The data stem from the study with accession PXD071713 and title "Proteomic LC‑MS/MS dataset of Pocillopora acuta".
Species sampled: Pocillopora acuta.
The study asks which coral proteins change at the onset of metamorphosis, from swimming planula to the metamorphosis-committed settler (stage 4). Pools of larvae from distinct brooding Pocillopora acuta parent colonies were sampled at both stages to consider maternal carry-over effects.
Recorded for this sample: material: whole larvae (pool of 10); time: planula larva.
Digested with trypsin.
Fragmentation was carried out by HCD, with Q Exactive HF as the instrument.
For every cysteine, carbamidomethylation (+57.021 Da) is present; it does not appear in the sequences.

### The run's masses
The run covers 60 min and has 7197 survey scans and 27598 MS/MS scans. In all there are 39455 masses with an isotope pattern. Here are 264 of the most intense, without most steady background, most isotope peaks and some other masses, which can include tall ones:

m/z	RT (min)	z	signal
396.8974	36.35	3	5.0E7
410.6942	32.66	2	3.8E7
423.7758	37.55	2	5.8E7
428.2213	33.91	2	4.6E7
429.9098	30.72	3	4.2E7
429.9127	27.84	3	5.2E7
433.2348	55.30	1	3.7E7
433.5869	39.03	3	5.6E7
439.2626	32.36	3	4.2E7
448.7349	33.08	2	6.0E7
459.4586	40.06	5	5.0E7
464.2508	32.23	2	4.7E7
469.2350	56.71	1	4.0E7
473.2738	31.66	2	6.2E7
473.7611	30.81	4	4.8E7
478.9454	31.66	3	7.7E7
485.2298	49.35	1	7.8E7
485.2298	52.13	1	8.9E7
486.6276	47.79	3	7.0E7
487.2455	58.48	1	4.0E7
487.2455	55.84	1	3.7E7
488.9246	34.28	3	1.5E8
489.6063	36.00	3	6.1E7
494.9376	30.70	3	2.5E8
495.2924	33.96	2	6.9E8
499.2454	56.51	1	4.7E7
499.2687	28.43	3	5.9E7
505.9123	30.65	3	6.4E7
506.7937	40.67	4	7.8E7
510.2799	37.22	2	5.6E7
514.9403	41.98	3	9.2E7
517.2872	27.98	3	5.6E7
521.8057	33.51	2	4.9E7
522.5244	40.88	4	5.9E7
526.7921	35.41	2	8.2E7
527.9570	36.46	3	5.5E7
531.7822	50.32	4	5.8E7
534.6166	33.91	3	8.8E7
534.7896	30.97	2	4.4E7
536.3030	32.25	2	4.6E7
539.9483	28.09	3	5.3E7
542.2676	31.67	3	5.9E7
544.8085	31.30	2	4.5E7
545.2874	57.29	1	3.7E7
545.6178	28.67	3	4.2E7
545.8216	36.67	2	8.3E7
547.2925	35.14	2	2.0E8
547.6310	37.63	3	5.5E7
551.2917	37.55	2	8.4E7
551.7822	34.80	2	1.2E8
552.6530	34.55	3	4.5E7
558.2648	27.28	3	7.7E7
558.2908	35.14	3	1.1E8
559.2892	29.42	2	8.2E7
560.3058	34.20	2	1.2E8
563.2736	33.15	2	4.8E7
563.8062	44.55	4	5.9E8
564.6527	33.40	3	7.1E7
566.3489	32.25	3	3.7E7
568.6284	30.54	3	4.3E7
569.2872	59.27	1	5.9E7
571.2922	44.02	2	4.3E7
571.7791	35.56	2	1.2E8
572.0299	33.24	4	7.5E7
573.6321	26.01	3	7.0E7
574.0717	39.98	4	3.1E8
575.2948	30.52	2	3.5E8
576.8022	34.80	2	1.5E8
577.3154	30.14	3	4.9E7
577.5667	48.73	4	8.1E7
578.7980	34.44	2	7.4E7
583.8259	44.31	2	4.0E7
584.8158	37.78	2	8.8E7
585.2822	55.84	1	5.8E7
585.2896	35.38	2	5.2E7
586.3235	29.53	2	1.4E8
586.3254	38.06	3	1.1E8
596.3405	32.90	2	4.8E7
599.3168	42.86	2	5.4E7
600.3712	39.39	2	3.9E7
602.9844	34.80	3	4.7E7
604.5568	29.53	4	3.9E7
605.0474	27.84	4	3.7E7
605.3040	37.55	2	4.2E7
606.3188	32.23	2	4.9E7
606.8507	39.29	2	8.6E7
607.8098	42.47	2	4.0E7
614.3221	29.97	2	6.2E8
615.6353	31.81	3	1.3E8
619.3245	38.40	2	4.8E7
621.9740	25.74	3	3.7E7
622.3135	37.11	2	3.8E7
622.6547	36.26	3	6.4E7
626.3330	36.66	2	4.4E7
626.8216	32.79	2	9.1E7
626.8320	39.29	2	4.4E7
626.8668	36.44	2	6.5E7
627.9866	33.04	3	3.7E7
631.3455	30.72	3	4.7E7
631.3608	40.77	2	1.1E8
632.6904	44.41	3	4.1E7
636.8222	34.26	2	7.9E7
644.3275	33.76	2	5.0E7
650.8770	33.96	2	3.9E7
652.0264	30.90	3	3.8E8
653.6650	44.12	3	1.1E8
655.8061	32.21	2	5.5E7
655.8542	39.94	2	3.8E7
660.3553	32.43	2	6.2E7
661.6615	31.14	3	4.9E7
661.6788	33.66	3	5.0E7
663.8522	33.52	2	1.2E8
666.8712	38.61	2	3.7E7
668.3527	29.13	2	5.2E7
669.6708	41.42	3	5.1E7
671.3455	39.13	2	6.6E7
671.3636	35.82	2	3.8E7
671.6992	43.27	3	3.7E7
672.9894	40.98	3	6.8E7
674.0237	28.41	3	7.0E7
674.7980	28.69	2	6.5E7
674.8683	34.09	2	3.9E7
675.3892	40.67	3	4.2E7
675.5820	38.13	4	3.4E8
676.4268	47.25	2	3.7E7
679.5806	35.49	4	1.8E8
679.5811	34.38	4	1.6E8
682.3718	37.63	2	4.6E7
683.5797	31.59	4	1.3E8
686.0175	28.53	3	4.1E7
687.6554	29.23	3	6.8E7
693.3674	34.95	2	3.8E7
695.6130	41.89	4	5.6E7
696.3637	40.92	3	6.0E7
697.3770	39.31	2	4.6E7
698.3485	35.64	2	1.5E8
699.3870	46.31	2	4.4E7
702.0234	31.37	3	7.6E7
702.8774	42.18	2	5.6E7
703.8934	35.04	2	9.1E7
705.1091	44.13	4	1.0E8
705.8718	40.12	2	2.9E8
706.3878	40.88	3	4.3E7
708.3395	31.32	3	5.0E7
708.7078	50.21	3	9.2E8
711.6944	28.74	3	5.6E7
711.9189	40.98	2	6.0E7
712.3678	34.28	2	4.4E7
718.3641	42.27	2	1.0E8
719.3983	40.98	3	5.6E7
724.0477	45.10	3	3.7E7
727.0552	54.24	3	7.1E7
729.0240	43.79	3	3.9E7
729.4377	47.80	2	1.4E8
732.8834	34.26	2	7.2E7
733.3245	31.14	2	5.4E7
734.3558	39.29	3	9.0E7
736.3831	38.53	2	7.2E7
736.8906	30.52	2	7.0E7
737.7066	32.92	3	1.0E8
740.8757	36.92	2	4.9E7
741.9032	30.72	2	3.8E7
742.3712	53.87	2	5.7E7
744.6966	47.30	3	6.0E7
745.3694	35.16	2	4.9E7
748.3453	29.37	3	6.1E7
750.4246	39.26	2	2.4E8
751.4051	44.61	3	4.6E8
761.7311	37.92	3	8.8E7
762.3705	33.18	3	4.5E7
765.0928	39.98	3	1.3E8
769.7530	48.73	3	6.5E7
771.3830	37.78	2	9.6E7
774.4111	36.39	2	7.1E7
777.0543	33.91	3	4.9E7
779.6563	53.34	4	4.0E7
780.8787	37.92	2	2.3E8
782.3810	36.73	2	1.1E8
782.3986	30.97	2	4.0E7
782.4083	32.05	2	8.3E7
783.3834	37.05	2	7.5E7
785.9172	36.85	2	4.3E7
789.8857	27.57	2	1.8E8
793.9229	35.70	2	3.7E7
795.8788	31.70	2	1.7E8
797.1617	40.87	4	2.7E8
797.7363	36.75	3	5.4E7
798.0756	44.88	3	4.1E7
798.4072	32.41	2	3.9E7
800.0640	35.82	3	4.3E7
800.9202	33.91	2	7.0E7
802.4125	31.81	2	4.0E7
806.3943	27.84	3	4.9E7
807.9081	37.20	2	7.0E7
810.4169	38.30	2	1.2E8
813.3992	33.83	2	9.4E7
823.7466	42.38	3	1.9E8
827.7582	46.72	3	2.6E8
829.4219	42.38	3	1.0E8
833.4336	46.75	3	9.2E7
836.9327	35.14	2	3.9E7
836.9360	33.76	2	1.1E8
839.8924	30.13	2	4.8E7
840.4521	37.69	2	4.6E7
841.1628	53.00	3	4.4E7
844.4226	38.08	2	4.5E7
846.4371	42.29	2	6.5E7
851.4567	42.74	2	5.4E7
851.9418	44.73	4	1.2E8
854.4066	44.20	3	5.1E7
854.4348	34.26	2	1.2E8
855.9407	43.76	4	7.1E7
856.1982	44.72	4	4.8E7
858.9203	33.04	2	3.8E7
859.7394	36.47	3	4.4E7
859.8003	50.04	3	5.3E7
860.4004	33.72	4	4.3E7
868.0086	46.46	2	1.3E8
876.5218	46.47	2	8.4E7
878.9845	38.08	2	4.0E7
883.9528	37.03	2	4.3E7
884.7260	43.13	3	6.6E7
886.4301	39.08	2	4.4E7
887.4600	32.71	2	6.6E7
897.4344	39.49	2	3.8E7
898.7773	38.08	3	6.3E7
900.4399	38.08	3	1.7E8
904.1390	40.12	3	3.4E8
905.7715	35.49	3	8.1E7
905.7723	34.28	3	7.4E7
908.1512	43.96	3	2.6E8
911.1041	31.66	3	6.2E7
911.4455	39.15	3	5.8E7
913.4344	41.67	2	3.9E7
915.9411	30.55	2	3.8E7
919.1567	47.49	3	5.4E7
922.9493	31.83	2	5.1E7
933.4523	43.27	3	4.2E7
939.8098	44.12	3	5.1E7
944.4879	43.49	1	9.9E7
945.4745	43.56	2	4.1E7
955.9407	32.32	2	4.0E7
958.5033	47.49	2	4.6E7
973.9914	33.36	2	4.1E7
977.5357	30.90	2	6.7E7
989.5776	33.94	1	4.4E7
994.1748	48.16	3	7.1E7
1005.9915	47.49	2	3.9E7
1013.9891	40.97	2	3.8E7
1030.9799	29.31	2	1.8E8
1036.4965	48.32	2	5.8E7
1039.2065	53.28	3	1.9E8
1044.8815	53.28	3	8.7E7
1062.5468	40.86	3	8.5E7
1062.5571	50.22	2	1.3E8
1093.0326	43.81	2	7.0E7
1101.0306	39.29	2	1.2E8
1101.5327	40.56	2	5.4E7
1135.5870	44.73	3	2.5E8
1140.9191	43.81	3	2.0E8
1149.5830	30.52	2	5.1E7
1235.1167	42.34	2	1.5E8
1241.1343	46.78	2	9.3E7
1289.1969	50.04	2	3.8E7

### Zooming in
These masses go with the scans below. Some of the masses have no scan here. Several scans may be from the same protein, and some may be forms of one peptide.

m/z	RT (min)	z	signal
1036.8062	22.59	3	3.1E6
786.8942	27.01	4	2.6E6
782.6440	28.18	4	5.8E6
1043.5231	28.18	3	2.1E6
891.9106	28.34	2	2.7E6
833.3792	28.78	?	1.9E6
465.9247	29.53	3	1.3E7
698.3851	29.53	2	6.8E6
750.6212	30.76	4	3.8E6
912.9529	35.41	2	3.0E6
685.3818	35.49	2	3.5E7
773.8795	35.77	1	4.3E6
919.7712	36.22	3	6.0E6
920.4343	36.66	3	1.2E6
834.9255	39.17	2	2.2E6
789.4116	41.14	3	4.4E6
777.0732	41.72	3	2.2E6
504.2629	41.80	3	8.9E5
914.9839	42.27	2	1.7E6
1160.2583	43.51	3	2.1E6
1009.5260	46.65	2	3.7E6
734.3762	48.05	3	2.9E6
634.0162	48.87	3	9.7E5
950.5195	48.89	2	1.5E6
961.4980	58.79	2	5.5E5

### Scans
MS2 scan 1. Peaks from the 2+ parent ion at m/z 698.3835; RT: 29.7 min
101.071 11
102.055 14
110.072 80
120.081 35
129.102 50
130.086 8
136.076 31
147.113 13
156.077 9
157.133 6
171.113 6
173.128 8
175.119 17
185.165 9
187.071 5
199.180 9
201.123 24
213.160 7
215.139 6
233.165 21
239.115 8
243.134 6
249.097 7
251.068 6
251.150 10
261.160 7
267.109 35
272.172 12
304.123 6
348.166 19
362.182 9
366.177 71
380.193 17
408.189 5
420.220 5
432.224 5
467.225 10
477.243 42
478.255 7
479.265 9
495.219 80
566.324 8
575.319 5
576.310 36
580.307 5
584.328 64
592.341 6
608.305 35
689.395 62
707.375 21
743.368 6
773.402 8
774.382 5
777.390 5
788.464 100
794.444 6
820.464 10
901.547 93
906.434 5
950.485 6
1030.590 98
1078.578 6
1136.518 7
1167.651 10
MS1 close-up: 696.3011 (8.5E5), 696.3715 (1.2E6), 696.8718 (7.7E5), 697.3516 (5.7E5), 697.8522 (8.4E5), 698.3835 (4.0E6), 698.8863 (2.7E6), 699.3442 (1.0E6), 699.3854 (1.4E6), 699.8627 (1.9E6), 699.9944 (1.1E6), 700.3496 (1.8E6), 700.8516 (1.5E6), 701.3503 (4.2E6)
Potential peptides: {"DIHEIVLVGGSTR": "99%"}
Source protein: Endoplasmic reticulum chaperone BIP (Q5FB18, Pocillopora damicornis)
Explained peaks:
175.119: y1
420.220: y4
477.243: y5
576.310: y6
689.395: y7
788.464: y8
901.547: y9
1030.590: y10
1167.651: y11
584.328: y11++
366.177: b3
495.219: b4
608.305: b5
707.375: b6
820.464: b7
575.319: y11-H2O++
348.166: b3-H2O
201.123: a2
467.225: a4
580.307: a5
185.165: internal IV-CO
213.160: internal IV
215.139: internal EI-CO
239.115: internal HE-CO
243.134: internal EI
249.097: internal HE-H2O
251.150: internal IH
267.109: internal HE
362.182: internal IHE-H2O
380.193: internal IHE
479.265: internal HEIV
102.055: imm. E
110.072: imm. H

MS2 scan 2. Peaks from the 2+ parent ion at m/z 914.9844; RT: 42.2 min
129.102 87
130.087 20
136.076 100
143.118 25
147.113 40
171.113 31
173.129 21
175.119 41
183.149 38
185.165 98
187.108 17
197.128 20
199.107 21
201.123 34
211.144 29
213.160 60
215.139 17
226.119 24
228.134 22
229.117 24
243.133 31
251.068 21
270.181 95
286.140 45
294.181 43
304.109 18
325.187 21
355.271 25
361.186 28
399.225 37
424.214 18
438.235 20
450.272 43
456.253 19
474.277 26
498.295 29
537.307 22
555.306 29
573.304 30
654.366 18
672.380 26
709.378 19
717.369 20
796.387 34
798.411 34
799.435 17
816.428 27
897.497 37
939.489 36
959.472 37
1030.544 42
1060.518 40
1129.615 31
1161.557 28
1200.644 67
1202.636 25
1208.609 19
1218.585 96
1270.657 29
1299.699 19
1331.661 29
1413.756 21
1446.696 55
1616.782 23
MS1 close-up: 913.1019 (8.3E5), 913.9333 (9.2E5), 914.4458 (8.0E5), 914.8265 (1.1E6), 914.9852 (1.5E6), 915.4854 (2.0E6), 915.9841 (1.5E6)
Potential peptides: {"VIGIDLGTTYSCVGVFK": "99%"}
Source protein: Endoplasmic reticulum chaperone BIP (Q5FB18, Pocillopora damicornis)
Explained peaks:
147.113: y1
294.181: y2
450.272: y4
709.378: y6
796.387: y7
959.472: y8
1060.518: y9
1161.557: y10
1218.585: y11
1331.661: y12
1446.696: y13
1616.782: y15
213.160: b2
270.181: b3
498.295: b5
129.102: y1-H2O
130.087: y1-NH3
185.165: a2
143.118: internal IG-CO
171.113: internal IG
201.123: internal ID-CO
229.117: internal ID
286.140: internal GID
399.225: internal IGID
136.076: imm. Y

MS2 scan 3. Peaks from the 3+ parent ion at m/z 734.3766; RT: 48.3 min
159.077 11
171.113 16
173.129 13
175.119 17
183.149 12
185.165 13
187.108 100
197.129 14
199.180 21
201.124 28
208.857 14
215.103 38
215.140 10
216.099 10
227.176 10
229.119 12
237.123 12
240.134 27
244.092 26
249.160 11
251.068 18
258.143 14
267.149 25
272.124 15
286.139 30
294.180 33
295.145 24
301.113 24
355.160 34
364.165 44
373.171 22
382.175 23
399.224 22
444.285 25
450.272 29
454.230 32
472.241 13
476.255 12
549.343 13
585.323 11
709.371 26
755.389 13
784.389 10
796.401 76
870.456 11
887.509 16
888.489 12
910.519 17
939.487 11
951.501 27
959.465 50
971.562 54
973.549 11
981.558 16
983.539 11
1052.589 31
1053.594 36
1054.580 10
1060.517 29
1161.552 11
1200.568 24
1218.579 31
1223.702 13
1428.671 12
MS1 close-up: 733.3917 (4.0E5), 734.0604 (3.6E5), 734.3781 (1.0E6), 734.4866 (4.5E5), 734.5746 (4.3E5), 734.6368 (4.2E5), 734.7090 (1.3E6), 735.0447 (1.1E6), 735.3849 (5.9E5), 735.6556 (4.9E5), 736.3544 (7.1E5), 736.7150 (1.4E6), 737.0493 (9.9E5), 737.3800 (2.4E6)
Compared with scan 2, this peptide measures about 372.15 Da heavier. The peaks in common include that scan's y2, y4, y6, y7, y8, y9, y10 and y11. Moved by the same mass: that scan's b2 to 585.323 (b6 here), b5 to 870.456 (b9 here).
Potential peptides: {"DVGTVIGIDLGTTYSCVGVFK": "99%"}
Source protein: Endoplasmic reticulum chaperone BIP (Q5FB18, Pocillopora damicornis)
Explained peaks:
294.180: y2
197.129: y3++
450.272: y4
549.343: y5
709.371: y6
796.401: y7
959.465: y8
1060.517: y9
1161.552: y10
1218.579: y11
215.103: b2
272.124: b3
373.171: b4
472.241: b5
585.323: b6
870.456: b9
983.539: b10
1200.568: y11-H2O
1428.671: y13-H2O
355.160: b4-H2O
454.230: b5-H2O
187.108: a2
159.077: internal GT
171.113: internal IG
173.129: internal TV-CO
201.124: internal TV
229.119: internal ID
240.134: internal VGT-H2O
258.143: internal VGT
286.139: internal GID
399.224: internal IGID

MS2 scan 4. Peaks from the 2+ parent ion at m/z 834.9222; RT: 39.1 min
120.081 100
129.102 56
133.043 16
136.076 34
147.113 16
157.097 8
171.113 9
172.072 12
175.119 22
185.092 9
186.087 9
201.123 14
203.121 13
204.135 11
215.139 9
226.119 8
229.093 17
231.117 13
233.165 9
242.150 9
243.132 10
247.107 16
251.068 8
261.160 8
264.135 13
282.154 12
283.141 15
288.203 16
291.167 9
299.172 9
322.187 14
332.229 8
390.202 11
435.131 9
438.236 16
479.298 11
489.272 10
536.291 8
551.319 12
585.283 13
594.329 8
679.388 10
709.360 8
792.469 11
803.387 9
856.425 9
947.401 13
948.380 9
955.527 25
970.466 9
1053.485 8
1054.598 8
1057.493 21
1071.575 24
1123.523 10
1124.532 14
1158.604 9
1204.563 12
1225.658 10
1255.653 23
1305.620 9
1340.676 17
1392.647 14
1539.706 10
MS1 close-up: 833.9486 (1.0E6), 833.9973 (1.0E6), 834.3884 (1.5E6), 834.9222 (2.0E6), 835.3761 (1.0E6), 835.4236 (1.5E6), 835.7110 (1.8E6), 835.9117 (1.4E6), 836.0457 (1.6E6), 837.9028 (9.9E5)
Potential peptides: {"GNGVDGNVYIQLFGSK isolated at M+1": "99%"}
Source protein: PLAT domain-containing protein (pdam_00015588, A0A3M6TDQ9, Pocillopora damicornis)
Explained peaks:
147.113: y1
291.167: y3
438.236: y4
551.319: y5
792.469: y7
955.527: y8
1054.598: y9
1225.658: y11
1340.676: y12
172.072: b2
229.093: b3
129.102: y1-H2O
120.081: imm. F
136.076: imm. Y

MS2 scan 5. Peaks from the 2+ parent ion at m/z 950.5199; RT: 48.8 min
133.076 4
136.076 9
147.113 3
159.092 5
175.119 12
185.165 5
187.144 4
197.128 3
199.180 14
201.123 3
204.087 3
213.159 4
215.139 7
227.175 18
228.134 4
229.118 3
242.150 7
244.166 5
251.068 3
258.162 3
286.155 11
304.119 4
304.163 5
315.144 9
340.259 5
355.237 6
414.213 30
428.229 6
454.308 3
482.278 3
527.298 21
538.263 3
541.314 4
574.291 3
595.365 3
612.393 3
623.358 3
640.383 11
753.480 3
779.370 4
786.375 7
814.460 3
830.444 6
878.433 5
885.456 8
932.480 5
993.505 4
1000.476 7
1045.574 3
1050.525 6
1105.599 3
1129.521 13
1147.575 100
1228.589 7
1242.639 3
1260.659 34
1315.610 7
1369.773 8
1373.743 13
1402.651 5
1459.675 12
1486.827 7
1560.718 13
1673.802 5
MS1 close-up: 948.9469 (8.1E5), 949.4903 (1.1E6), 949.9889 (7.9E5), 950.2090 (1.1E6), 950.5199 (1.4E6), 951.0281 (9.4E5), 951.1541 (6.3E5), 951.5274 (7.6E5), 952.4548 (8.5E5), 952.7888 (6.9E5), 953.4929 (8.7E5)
Potential peptides: {"VWQLILPGYGLGAVEER": "99%"}
Source protein: Spondin domain-containing protein (pdam_00017579, A0A3M6TRG0, Pocillopora damicornis)
Explained peaks:
175.119: y1
304.163: y2
830.444: y8
993.505: y9
1050.525: y10
1147.575: y11
574.291: y11++
1260.659: y12
1373.743: y13
1486.827: y14
286.155: b2
414.213: b3
527.298: b4
640.383: b5
1242.639: y12-H2O
623.358: b5-NH3
258.162: a2
199.180: internal LI-CO
201.123: internal VE-CO
227.175: internal LI
228.134: internal GLG
229.118: internal VE
242.150: internal QL
315.144: internal WQ
340.259: internal LIL
355.237: internal QLI
428.229: internal WQL
541.314: internal WQLI
136.076: imm. Y
159.092: imm. W

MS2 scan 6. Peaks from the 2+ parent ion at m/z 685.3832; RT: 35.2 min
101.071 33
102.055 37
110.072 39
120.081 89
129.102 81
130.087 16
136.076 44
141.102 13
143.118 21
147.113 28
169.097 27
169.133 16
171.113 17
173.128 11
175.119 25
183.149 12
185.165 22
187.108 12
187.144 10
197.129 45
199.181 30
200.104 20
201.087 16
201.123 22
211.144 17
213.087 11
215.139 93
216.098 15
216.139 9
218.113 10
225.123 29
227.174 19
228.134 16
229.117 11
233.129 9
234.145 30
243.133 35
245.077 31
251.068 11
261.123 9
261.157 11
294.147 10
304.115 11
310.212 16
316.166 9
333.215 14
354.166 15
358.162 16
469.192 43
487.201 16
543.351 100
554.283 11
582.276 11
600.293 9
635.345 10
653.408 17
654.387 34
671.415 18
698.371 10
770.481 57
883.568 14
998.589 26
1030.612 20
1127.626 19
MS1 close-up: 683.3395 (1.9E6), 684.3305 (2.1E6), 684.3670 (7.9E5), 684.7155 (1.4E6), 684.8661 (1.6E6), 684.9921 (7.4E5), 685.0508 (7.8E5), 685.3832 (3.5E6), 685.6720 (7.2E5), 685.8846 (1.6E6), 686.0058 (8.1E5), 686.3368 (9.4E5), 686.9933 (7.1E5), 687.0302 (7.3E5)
Potential peptides: {"ELEDIVQPLVSK": "99%"}
Source protein: Endoplasmic reticulum chaperone BIP (Q5FB18, Pocillopora damicornis)
Explained peaks:
147.113: y1
234.145: y2
333.215: y3
543.351: y5
671.415: y6
770.481: y7
883.568: y8
998.589: y9
1127.626: y10
243.133: b2
487.201: b4
600.293: b5
129.102: y1-H2O
130.087: y1-NH3
653.408: y6-H2O
654.387: y6-NH3
225.123: b2-H2O
354.166: b3-H2O
469.192: b4-H2O
582.276: b5-H2O
102.055: a1
215.139: a2
169.097: internal VS-H2O
183.149: internal PL-CO
187.108: internal VS
201.123: internal DI-CO
211.144: internal PL
228.134: internal VQ
229.117: internal DI
245.077: internal ED
310.212: internal PLV
358.162: internal LED
101.071: imm. Q

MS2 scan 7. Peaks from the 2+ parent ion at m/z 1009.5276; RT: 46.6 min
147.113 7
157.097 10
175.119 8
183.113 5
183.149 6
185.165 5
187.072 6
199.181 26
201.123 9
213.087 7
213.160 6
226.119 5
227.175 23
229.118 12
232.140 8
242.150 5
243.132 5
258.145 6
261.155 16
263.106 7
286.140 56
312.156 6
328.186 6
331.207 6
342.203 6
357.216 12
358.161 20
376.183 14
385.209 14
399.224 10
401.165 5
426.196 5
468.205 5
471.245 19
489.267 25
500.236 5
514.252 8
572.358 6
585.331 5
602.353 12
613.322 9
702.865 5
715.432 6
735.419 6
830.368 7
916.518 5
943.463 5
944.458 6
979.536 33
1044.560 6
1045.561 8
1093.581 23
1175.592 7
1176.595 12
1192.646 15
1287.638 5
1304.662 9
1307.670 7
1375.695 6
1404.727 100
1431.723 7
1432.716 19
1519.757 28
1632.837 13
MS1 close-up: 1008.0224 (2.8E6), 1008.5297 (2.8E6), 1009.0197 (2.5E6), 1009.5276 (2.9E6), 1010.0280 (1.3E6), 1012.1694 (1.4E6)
Potential peptides: {"VGEVLDPDVNPFYQIVGR isolated at M+1": "99%"}
Source protein: PLAT domain-containing protein (pdam_00015588, A0A3M6TDQ9, Pocillopora damicornis)
Explained peaks:
175.119: y1
232.140: y2
331.207: y3
572.358: y5
735.419: y6
979.536: y8
1093.581: y9
1192.646: y10
1307.670: y11
1404.727: y12
702.865: y12++
1519.757: y13
1632.837: y14
157.097: b2
286.140: b3
385.209: b4
613.322: b6
258.145: a3
357.216: a4
185.165: internal VL-CO
187.072: internal GE
201.123: internal EV-CO
213.087: internal DP
213.160: internal VL
229.118: internal EV
242.150: internal QI
312.156: internal PDV
328.186: internal VLD
342.203: internal EVL
399.224: internal GEVL
426.196: internal PDVN

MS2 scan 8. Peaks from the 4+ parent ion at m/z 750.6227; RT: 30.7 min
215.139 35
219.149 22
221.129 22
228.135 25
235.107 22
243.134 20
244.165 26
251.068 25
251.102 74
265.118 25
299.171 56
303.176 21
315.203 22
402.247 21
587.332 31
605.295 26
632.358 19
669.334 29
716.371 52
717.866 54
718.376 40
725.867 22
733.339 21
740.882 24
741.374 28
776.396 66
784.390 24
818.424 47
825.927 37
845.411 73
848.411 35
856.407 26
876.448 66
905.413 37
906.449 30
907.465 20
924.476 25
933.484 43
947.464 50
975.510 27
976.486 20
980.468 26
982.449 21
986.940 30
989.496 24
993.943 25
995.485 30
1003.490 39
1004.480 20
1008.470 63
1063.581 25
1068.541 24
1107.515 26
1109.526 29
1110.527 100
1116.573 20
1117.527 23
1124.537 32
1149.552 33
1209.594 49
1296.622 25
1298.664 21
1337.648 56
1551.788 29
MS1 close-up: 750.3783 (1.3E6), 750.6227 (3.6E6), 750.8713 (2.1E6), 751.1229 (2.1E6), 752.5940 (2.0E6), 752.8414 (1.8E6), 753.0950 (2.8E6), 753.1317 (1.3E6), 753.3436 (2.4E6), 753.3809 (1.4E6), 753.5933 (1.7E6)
Potential peptides: {"AQVFSTAADNQNTVTIQVYEGERPMTK isolated at M+1": "95%"}
Source protein: Endoplasmic reticulum chaperone BIP (Q5FB18, Pocillopora damicornis)
Explained peaks:
632.358: y5
818.424: y7
947.464: y8
1110.527: y9
1209.594: y10
605.295: y10++
1337.648: y11
669.334: y11++
725.867: y12++
1551.788: y13
825.927: y14++
876.448: y15++
933.484: y16++
976.486: y26+++
299.171: b3
776.396: b8
924.476: y16-H2O++

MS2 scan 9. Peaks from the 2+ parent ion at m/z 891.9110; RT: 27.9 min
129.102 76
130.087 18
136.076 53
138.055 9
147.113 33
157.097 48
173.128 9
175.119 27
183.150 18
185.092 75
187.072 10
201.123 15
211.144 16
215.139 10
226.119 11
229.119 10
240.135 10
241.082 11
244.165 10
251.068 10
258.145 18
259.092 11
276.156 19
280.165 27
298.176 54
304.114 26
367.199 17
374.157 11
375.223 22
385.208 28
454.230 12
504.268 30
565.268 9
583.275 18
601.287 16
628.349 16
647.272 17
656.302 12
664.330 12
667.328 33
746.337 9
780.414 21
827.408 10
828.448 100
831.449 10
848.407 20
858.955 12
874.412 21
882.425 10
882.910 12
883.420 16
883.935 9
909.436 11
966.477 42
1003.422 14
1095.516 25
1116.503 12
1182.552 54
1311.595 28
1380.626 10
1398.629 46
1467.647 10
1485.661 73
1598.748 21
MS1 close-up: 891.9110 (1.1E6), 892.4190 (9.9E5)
Potential peptides: {"SPLSSESEGELYEVEK": "90%"}
Source protein: Chromo domain-containing protein (PMEA_00028871, A0AAU9W0D4, Pocillopora meandrina)
Explained peaks:
147.113: y1
276.156: y2
375.223: y3
504.268: y4
667.328: y5
780.414: y6
966.477: y8
1095.516: y9
1182.552: y10
1311.595: y11
656.302: y11++
1398.629: y12
1485.661: y13
1598.748: y14
848.407: y15++
185.092: b2
298.176: b3
385.208: b4
601.287: b6
1003.422: b10
1116.503: b11
129.102: y1-H2O
130.087: y1-NH3
258.145: y2-H2O
1380.626: y12-H2O
1467.647: y13-H2O
280.165: b3-H2O
367.199: b4-H2O
454.230: b5-H2O
583.275: b6-H2O
157.097: a2
882.910: precursor-H2O++
173.128: internal LS-CO
183.150: internal PL-CO
187.072: internal EG
201.123: internal LS
211.144: internal PL
229.119: internal EV
304.114: internal SSE
136.076: imm. Y
883.420: precursor-H2O++ isotope

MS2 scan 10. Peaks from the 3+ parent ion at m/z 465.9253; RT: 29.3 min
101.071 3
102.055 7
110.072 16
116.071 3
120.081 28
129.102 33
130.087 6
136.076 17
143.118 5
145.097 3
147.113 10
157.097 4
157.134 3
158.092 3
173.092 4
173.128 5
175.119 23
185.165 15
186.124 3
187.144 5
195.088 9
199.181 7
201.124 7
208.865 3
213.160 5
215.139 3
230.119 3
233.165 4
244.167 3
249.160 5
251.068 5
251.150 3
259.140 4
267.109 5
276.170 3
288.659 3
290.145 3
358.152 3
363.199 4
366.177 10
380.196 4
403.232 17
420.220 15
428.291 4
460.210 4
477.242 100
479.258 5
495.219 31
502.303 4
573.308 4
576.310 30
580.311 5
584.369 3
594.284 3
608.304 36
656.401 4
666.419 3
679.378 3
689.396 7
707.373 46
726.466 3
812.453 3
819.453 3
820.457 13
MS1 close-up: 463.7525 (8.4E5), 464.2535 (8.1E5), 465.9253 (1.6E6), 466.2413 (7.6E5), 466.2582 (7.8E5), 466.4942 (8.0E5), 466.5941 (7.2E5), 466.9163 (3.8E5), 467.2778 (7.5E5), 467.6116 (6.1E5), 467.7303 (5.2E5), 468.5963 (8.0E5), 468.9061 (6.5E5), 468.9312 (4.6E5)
The same neutral mass as scan 1, in a different charge state and at about the same time. Shared peaks include scan 1's b5, b6, b7, y1, y4, y5, y6 and y7.
Potential peptides: {"DIHEIVLVGGSTR": "99%"}
Source protein: Endoplasmic reticulum chaperone BIP (Q5FB18, Pocillopora damicornis)
Explained peaks:
175.119: y1
276.170: y2
363.199: y3
420.220: y4
477.242: y5
576.310: y6
288.659: y6++
689.396: y7
366.177: b3
495.219: b4
608.304: b5
707.373: b6
820.457: b7
158.092: y1-NH3
259.140: y2-NH3
230.119: y5-H2O++
201.124: a2
580.311: a5
679.378: a6
129.102: internal VG-CO
157.097: internal VG
185.165: internal IV-CO
213.160: internal IV
251.150: internal IH
267.109: internal HE
380.196: internal IHE
479.258: internal HEIV
102.055: imm. E
110.072: imm. H

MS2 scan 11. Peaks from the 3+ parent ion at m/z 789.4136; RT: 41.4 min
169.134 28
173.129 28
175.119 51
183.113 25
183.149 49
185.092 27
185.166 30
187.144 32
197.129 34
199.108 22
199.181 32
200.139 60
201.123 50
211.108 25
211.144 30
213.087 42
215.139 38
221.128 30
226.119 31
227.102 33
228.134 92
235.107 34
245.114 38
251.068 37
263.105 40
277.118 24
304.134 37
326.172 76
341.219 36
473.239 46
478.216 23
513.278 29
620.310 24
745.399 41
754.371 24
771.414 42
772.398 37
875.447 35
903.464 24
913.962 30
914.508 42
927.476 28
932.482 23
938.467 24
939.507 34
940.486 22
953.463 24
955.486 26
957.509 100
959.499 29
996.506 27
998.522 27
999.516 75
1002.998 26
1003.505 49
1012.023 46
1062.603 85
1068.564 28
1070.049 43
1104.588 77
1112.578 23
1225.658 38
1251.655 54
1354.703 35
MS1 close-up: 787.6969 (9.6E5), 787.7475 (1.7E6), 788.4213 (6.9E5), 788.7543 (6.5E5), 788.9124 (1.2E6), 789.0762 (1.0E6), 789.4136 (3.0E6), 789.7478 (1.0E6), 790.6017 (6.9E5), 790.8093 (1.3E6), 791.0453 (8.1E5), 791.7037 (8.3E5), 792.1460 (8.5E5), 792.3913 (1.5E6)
Potential peptides: {"VQFELFGDTGKTEPILLSEDK": "85%", "none of these": "15%"}
Source protein: PLAT domain-containing protein (pdam_00015588, A0A3M6TDQ9, Pocillopora damicornis)
Explained peaks:
478.216: y4
914.508: y8
875.447: y16++
996.506: y18++
1070.049: y19++
228.134: b2
245.114: y2-NH3
513.278: y9-H2O++
211.108: b2-NH3
200.139: a2

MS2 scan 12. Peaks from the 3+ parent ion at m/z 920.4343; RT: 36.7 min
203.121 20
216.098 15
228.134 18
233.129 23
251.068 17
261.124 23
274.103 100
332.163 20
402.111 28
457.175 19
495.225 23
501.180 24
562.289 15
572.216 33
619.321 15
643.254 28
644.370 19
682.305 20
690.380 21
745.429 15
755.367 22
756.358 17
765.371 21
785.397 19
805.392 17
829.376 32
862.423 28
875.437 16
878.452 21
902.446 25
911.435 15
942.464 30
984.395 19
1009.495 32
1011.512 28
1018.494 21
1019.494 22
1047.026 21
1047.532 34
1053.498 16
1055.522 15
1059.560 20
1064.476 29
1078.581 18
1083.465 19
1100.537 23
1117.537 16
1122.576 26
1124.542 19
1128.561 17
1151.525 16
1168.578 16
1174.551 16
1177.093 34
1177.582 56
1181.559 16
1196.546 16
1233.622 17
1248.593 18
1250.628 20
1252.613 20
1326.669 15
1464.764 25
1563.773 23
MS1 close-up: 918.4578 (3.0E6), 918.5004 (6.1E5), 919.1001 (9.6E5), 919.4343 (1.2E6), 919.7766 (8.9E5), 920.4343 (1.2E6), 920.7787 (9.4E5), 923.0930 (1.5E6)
Potential peptides: {"TGDMPYAGTDANVTLQLFGDKGQTEK isolated at M+2": "80%", "TGDMPYAGTDAN[Deamidated]VTLQLFGDKGQTEK isolated at M+1": "20%"}
The 1 Da shift has two readings: isotope or deamidation.
Source protein: PLAT domain-containing protein (pdam_00015588, A0A3M6TDQ9, Pocillopora damicornis)
Explained peaks (best match):
562.289: y5
690.380: y6
805.392: y7
862.423: y8
1009.495: y9
1122.576: y10
1250.628: y11
1464.764: y13
1011.512: y19++
1047.026: y20++
1128.561: y21++
1177.093: y22++
274.103: b3
1233.622: y11-NH3
1168.578: y22-NH3++
332.163: internal PYA
1047.532: y20++ isotope

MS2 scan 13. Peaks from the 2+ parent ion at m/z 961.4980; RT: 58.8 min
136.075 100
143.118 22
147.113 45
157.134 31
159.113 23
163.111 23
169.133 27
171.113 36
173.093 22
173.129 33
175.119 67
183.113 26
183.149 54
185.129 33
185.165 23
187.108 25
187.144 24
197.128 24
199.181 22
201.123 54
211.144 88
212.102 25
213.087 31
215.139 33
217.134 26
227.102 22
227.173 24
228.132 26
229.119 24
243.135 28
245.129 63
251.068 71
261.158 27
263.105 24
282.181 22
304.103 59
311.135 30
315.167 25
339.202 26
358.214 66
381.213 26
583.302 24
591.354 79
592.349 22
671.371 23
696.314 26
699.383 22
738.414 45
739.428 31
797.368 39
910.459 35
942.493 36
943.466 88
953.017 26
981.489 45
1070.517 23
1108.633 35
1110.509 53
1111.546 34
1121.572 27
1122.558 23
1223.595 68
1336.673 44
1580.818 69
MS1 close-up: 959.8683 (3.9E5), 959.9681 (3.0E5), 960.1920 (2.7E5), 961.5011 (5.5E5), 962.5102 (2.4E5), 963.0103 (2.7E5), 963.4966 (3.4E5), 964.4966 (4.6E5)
Potential peptides: {"IPMPFIIEALTGYDVDK": "99%"}
Source protein: VWFD domain-containing protein (pdam_00017641, A0A3M6U7M8, Pocillopora damicornis)
Explained peaks:
147.113: y1
696.314: y6
797.368: y7
910.459: y8
981.489: y9
1223.595: y11
1336.673: y12
1580.818: y14
211.144: b2
699.383: b6
183.149: a2
358.214: internal PFI
671.371: internal PFIIEA
136.075: imm. Y

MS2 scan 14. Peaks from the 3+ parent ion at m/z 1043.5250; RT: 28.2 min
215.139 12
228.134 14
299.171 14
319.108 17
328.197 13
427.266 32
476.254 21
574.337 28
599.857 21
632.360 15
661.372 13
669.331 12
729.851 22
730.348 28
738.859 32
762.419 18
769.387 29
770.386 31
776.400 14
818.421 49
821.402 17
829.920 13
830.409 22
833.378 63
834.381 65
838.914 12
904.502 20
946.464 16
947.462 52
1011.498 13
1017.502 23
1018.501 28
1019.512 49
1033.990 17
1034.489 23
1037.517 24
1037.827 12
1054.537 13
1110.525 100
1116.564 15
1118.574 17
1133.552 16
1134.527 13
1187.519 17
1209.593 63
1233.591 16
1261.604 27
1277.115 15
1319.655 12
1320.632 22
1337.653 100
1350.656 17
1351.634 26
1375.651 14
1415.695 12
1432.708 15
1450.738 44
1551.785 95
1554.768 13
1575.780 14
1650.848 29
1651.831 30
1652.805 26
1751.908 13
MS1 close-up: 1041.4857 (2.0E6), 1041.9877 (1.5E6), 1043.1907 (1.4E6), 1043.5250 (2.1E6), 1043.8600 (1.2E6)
Potential peptides: {"KAQVFSTAADNQNTVTIQVYEGERPMTK isolated at M+2": "99%"}
Source protein: Endoplasmic reticulum chaperone BIP (Q5FB18, Pocillopora damicornis)
Explained peaks:
476.254: y4
632.360: y5
818.421: y7
947.462: y8
1110.525: y9
1209.593: y10
1337.653: y11
669.331: y11++
1450.738: y12
1551.785: y13
776.400: y13++
1650.848: y14
1751.908: y15
1054.537: y18++
1233.591: y22++
1277.115: y23++
1350.656: y24++
328.197: b3
427.266: b4
574.337: b5
661.372: b6
762.419: b7
904.502: b9
1019.512: b10
1133.552: b11
1261.604: b12
1375.651: b13
738.859: b14++
1575.780: b15
838.914: b16++
1319.655: y11-H2O
1320.632: y11-NH3
1432.708: y12-H2O
729.851: b14-H2O++
730.348: b14-NH3++
829.920: b16-H2O++
830.409: b16-NH3++
215.139: internal TI
228.134: internal QV
299.171: internal AQV

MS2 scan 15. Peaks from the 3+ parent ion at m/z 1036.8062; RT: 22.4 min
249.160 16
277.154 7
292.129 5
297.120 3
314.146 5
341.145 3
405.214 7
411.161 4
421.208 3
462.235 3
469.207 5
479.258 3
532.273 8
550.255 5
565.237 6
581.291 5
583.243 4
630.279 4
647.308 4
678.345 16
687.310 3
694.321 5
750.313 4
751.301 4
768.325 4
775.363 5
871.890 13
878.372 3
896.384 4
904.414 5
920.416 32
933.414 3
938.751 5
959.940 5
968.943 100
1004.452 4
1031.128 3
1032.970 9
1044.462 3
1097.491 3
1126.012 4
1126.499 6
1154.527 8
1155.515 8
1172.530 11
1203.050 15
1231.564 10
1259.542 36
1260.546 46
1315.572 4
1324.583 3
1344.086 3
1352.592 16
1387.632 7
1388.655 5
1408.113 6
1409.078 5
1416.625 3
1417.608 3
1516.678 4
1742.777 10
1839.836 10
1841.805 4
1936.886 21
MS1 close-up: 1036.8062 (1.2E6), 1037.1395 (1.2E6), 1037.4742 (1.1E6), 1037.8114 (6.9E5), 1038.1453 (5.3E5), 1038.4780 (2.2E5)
Potential peptides: {"LYQGQGGPGGEGAPPPEEKPEEEQDRDEL": "99%"}
Source protein: Endoplasmic reticulum chaperone BIP (Q5FB18, Pocillopora damicornis)
Explained peaks:
532.273: y4
775.363: y6
904.414: y7
1259.542: y10
630.279: y10++
1387.632: y11
694.321: y11++
1516.678: y12
1742.777: y14
871.890: y14++
1839.836: y15
920.416: y15++
1936.886: y16
968.943: y16++
1004.452: y17++
1032.970: y18++
1097.491: y19++
1126.012: y20++
1154.527: y21++
1203.050: y22++
1352.592: y26++
1416.625: y27++
277.154: b2
405.214: b3
462.235: b4
647.308: b6
1044.462: b11
1172.530: b13
1231.564: b24++
959.940: y16-H2O++
1315.572: y25-NH3++
1344.086: y26-NH3++
1408.113: y27-NH3++
687.310: b7-NH3
1155.515: b13-NH3
249.160: a2
1031.128: precursor-NH3+++
292.129: internal YQ
314.146: internal QGQ
341.145: internal PGGE
421.208: internal PPPE
469.207: internal PGGEGA
550.255: internal PPPEE
581.291: internal PPEEK
678.345: internal PPPEEK
1260.546: y10 isotope

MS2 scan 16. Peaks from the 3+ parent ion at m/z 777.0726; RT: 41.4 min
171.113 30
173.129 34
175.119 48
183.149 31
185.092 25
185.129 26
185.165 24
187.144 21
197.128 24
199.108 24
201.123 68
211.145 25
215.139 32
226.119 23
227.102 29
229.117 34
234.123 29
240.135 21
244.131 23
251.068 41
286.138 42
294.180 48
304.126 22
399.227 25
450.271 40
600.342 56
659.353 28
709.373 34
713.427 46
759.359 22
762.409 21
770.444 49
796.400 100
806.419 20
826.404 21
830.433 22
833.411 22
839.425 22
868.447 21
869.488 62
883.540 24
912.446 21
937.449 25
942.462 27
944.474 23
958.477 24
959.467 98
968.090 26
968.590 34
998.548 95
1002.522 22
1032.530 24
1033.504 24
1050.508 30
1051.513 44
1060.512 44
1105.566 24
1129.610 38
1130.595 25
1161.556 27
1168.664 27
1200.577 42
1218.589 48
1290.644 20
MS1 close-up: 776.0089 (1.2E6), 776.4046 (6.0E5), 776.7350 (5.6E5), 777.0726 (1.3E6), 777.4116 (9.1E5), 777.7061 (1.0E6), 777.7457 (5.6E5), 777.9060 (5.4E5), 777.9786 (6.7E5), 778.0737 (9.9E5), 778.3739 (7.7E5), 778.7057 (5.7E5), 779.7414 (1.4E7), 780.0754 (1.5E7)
Compared with scan 3, this peptide measures about 128.09 Da heavier. Shared peaks include scan 3's y3++, y4, y6, y7, y8, y9, y10 and y11. Shifted by that mass: scan 3's b5 to 600.342 (b6 here), b6 to 713.427 (b7 here), b9 to 998.548 (b10 here).
Potential peptides: {"KDVGTVIGIDLGTTYSCVGVFK": "99%"}
Source protein: Endoplasmic reticulum chaperone BIP (Q5FB18, Pocillopora damicornis)
Explained peaks:
294.180: y2
197.128: y3++
450.271: y4
709.373: y6
796.400: y7
959.467: y8
1060.512: y9
1161.556: y10
1218.589: y11
244.131: b2
600.342: b6
713.427: b7
770.444: b8
883.540: b9
998.548: b10
1168.664: b12
1200.577: y11-H2O
226.119: b2-H2O
227.102: b2-NH3
171.113: internal IG
173.129: internal TV-CO
201.123: internal TV
229.117: internal ID
286.138: internal GID
399.227: internal IGID

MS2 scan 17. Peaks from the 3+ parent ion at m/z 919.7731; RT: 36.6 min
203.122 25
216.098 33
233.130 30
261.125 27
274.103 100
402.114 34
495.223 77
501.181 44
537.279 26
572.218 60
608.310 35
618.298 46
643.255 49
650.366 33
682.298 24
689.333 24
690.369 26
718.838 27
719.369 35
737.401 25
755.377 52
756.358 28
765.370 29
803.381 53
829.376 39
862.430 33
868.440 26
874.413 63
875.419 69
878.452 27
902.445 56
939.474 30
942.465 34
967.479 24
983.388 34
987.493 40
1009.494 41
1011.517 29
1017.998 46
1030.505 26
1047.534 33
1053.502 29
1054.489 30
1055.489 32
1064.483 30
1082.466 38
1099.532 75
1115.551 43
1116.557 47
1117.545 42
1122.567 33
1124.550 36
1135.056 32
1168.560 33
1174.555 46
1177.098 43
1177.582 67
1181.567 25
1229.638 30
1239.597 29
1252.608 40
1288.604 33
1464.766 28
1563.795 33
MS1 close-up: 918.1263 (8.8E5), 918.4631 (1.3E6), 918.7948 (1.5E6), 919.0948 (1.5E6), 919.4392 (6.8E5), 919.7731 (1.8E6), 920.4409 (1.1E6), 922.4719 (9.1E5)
Potential peptides: {"TGDMPYAGTDANVTLQLFGDKGQTEK": "90%"}
Source protein: PLAT domain-containing protein (pdam_00015588, A0A3M6TDQ9, Pocillopora damicornis)
Explained peaks:
690.369: y6
862.430: y8
1009.494: y9
1122.567: y10
1464.766: y13
1011.517: y19++
1177.098: y22++
274.103: b3
1168.560: y22-NH3++

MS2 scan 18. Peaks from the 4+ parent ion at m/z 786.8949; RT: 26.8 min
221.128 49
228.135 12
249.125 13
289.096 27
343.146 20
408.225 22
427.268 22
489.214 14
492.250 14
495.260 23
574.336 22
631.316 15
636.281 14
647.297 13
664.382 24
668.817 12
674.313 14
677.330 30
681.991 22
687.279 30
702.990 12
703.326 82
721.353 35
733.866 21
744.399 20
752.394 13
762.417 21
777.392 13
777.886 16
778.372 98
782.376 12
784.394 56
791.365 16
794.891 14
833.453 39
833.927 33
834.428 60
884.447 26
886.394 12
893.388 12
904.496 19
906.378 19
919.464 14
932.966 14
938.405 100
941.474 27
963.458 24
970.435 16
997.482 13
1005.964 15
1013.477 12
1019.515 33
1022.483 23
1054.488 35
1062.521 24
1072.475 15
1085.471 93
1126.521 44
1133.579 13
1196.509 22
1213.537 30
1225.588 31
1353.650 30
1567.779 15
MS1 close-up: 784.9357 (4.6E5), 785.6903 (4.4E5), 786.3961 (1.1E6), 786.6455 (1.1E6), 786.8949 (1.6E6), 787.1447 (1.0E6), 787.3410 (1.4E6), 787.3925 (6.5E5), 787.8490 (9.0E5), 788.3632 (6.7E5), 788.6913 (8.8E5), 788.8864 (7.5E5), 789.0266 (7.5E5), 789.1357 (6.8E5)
Potential peptides: {"KAQVFSTAADNQNTVTIQVYEGERPM[Oxidation]TK isolated at M+2": "95%"}
Source protein: Endoplasmic reticulum chaperone BIP (Q5FB18, Pocillopora damicornis)
Explained peaks:
492.250: y4
777.392: y6
834.428: y7
963.458: y8
1126.521: y9
1225.588: y10
1353.650: y11
677.330: y11++
733.866: y12++
1567.779: y13
784.394: y13++
833.927: y14++
884.447: y15++
941.474: y16++
1062.521: y18++
427.268: b4
574.336: b5
762.417: b7
833.453: b8
904.496: b9
1019.515: b10
631.316: b12++
668.817: y11-NH3++
752.394: y13-CH4SO++
932.966: y16-NH3++
744.399: b7-H2O
408.225: b8-H2O++
228.135: internal QV

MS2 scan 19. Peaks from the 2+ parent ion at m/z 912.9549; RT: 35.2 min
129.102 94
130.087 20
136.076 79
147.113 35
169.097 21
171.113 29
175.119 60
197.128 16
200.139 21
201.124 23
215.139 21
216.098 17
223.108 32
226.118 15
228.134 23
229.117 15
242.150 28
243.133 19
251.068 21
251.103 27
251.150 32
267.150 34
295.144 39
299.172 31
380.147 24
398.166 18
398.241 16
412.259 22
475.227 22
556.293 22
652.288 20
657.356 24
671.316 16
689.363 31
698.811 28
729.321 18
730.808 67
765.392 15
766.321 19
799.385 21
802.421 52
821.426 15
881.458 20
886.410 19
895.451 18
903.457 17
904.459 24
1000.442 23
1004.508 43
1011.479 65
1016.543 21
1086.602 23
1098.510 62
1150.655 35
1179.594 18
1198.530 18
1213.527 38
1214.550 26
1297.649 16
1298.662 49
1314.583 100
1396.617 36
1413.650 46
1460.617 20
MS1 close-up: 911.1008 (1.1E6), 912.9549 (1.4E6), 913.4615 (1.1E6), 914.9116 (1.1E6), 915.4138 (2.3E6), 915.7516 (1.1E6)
Potential peptides: {"IGIQVTDSPYVVCSMR": "99%"}
Source protein: phosphoenolpyruvate carboxykinase (GTP) (PMEA_00000561, A0AAU9VP42, Pocillopora meandrina)
Explained peaks:
175.119: y1
652.288: y5
1011.479: y8
1098.510: y9
1213.527: y10
1314.583: y11
1413.650: y12
171.113: b2
412.259: b4
1396.617: y12-NH3
698.811: y12-NH3++
299.172: internal GIQ
398.241: internal GIQV
136.076: imm. Y

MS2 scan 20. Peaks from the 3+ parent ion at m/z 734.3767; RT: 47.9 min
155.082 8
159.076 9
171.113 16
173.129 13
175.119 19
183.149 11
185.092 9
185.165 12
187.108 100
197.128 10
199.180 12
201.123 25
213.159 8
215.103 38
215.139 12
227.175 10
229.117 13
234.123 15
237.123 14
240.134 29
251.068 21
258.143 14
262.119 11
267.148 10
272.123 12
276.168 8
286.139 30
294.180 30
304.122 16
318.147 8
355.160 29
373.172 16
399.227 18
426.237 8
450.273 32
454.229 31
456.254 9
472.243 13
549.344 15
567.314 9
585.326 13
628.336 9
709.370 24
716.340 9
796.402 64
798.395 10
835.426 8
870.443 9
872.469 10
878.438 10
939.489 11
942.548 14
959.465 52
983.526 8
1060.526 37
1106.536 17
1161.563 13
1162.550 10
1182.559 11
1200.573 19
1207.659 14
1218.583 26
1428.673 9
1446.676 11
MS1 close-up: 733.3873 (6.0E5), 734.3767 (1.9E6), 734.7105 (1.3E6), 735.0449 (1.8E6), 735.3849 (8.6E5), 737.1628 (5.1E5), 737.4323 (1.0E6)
The same precursor as scan 3 and at about the same time. Recurring here: that scan's y4, y5, y6, y7, y8, y9, y10 and y11.
Potential peptides: {"DVGTVIGIDLGTTYSCVGVFK": "99%"}
Source protein: Endoplasmic reticulum chaperone BIP (Q5FB18, Pocillopora damicornis)
Explained peaks:
294.180: y2
197.128: y3++
450.273: y4
549.344: y5
709.370: y6
796.402: y7
959.465: y8
1060.526: y9
1161.563: y10
1218.583: y11
1446.676: y13
215.103: b2
272.123: b3
373.172: b4
472.243: b5
585.326: b6
870.443: b9
983.526: b10
1200.573: y11-H2O
1428.673: y13-H2O
355.160: b4-H2O
454.229: b5-H2O
567.314: b6-H2O
187.108: a2
159.076: internal GT
171.113: internal IG
173.129: internal TV-CO
185.165: internal VI-CO
201.123: internal TV
213.159: internal VI
229.117: internal ID
240.134: internal VGT-H2O
258.143: internal VGT
286.139: internal GID

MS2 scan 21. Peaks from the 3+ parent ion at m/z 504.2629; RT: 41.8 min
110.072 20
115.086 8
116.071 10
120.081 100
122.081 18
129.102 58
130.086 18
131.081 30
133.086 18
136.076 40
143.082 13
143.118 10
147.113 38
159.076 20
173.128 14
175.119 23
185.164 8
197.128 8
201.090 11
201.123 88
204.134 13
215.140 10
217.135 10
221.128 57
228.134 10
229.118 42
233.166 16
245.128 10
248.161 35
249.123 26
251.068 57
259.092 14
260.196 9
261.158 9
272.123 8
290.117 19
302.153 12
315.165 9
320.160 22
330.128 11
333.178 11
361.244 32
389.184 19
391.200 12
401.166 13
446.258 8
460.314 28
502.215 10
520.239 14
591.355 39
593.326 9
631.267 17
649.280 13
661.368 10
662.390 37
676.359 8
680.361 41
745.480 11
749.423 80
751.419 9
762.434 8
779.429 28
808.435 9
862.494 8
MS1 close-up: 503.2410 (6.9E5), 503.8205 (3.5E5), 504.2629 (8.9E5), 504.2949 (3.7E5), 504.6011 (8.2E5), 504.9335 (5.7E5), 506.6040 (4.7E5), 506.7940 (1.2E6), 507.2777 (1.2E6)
Potential peptides: {"TFAAEEISAMVLTK": "90%"}
Source protein: Endoplasmic reticulum chaperone BIP (Q5FB18, Pocillopora damicornis)
Explained peaks:
147.113: y1
248.161: y2
361.244: y3
460.314: y4
591.355: y5
662.390: y6
749.423: y7
249.123: b2
320.160: b3
391.200: b4
520.239: b5
649.280: b6
129.102: y1-H2O
130.086: y1-NH3
116.071: y2-NH3++
302.153: b3-H2O
631.267: b6-H2O
221.128: a2
115.086: internal AA-CO
131.081: internal SA-CO
143.082: internal AA
159.076: internal SA
173.128: internal IS-CO
197.128: internal LT-H2O
201.123: internal IS
215.140: internal LT
259.092: internal EE
272.123: internal AAE
290.117: internal SAM
330.128: internal AEE
389.184: internal SAMV
401.166: internal AAEE
120.081: imm. F
Probable co-eluting peptide: DLVSFIEGK, 2+, precursor 504.27. Ions: y2 204.134, b2 229.118, y3 333.178, y4 446.258, y5 593.326, y6 680.361, y7 779.429

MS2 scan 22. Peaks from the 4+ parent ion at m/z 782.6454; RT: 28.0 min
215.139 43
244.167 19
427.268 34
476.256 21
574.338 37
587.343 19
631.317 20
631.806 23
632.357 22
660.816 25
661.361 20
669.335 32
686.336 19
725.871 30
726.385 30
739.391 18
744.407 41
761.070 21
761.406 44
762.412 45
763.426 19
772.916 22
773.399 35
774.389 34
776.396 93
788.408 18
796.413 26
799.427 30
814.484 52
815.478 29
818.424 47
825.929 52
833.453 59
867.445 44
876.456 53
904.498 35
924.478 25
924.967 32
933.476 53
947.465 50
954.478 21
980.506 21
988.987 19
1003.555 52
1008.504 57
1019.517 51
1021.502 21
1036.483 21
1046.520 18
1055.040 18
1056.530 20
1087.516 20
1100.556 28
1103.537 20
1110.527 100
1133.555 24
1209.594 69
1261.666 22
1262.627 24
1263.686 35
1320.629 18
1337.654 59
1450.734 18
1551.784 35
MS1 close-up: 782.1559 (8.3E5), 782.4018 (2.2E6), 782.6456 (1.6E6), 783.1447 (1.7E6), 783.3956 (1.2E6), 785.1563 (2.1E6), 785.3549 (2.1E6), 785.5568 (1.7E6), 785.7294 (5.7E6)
Potential peptides: {"KAQVFSTAADNQNTVTIQVYEGERPMTK isolated at M+1": "98%"}
Source protein: Endoplasmic reticulum chaperone BIP (Q5FB18, Pocillopora damicornis)
Explained peaks:
476.256: y4
632.357: y5
761.406: y6
818.424: y7
947.465: y8
1110.527: y9
1209.594: y10
1337.654: y11
669.335: y11++
1450.734: y12
725.871: y12++
1551.784: y13
776.396: y13++
825.929: y14++
876.456: y15++
933.476: y16++
427.268: b4
574.338: b5
661.361: b6
762.412: b7
833.453: b8
904.498: b9
1019.517: b10
1133.555: b11
631.317: b12++
1320.629: y11-NH3
660.816: y11-NH3++
867.445: y15-H2O++
924.478: y16-H2O++
924.967: y16-NH3++
988.987: y17-NH3++
1103.537: y19-NH3++
744.407: b7-H2O
215.139: internal TI

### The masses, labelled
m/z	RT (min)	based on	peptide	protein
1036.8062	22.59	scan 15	LYQGQGGPGGEGAPPPEEKPEEEQDRDEL	Endoplasmic reticulum chaperone BIP (Q5FB18)
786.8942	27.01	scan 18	KAQVFSTAADNQNTVTIQVYEGERPM[Oxidation]TK isolated at M+2	Endoplasmic reticulum chaperone BIP (Q5FB18)
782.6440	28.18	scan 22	KAQVFSTAADNQNTVTIQVYEGERPMTK isolated at M+1	Endoplasmic reticulum chaperone BIP (Q5FB18)
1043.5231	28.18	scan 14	KAQVFSTAADNQNTVTIQVYEGERPMTK isolated at M+2	Endoplasmic reticulum chaperone BIP (Q5FB18)
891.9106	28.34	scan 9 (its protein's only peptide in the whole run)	SPLSSESEGELYEVEK	Chromo domain-containing protein (A0AAU9W0D4) (rests on one peptide)
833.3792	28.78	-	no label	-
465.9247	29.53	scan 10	DIHEIVLVGGSTR	Endoplasmic reticulum chaperone BIP (Q5FB18)
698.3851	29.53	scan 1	DIHEIVLVGGSTR	Endoplasmic reticulum chaperone BIP (Q5FB18)
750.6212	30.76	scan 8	AQVFSTAADNQNTVTIQVYEGERPMTK isolated at M+1	Endoplasmic reticulum chaperone BIP (Q5FB18)
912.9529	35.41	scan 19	IGIQVTDSPYVVCSMR	phosphoenolpyruvate carboxykinase (GTP) (A0AAU9VP42)
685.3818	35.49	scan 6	ELEDIVQPLVSK	Endoplasmic reticulum chaperone BIP (Q5FB18)
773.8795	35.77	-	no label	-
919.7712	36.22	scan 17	TGDMPYAGTDANVTLQLFGDKGQTEK	PLAT domain-containing protein (A0A3M6TDQ9)
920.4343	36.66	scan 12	TGDMPYAGTDANVTLQLFGDKGQTEK isolated at M+2 (uncertain)	PLAT domain-containing protein (A0A3M6TDQ9)
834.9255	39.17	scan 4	GNGVDGNVYIQLFGSK isolated at M+1	PLAT domain-containing protein (A0A3M6TDQ9)
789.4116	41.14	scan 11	VQFELFGDTGKTEPILLSEDK	PLAT domain-containing protein (A0A3M6TDQ9)
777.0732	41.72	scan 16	KDVGTVIGIDLGTTYSCVGVFK	Endoplasmic reticulum chaperone BIP (Q5FB18)
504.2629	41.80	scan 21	TFAAEEISAMVLTK	Endoplasmic reticulum chaperone BIP (Q5FB18)
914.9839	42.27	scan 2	VIGIDLGTTYSCVGVFK	Endoplasmic reticulum chaperone BIP (Q5FB18)
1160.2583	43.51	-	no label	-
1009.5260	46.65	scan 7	VGEVLDPDVNPFYQIVGR isolated at M+1	PLAT domain-containing protein (A0A3M6TDQ9)
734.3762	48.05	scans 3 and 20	DVGTVIGIDLGTTYSCVGVFK	Endoplasmic reticulum chaperone BIP (Q5FB18)
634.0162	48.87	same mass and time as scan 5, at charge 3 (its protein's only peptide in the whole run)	VWQLILPGYGLGAVEER	Spondin domain-containing protein (A0A3M6TRG0) (rests on one peptide)
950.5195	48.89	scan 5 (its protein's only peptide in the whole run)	VWQLILPGYGLGAVEER	Spondin domain-containing protein (A0A3M6TRG0) (rests on one peptide)
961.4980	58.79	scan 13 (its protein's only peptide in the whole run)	IPMPFIIEALTGYDVDK	VWFD domain-containing protein (A0A3M6U7M8) (rests on one peptide)

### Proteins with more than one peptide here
- Scans 1, 2, 3, 6, 8, 10, 14, 15, 16, 18, 20, 21 and 22: 9 peptides of Endoplasmic reticulum chaperone BIP (Q5FB18, Pocillopora damicornis). These scans cover residues 33-54, 146-159, 362-374, 454-481 and 629-669 of its 669 residues.
- Scans 4, 7, 11, 12 and 17: 4 peptides of PLAT domain-containing protein (pdam_00015588, A0A3M6TDQ9, Pocillopora damicornis). These scans cover residues 206-221, 530-555, 1419-1439 and 1655-1672 of its 2621 residues.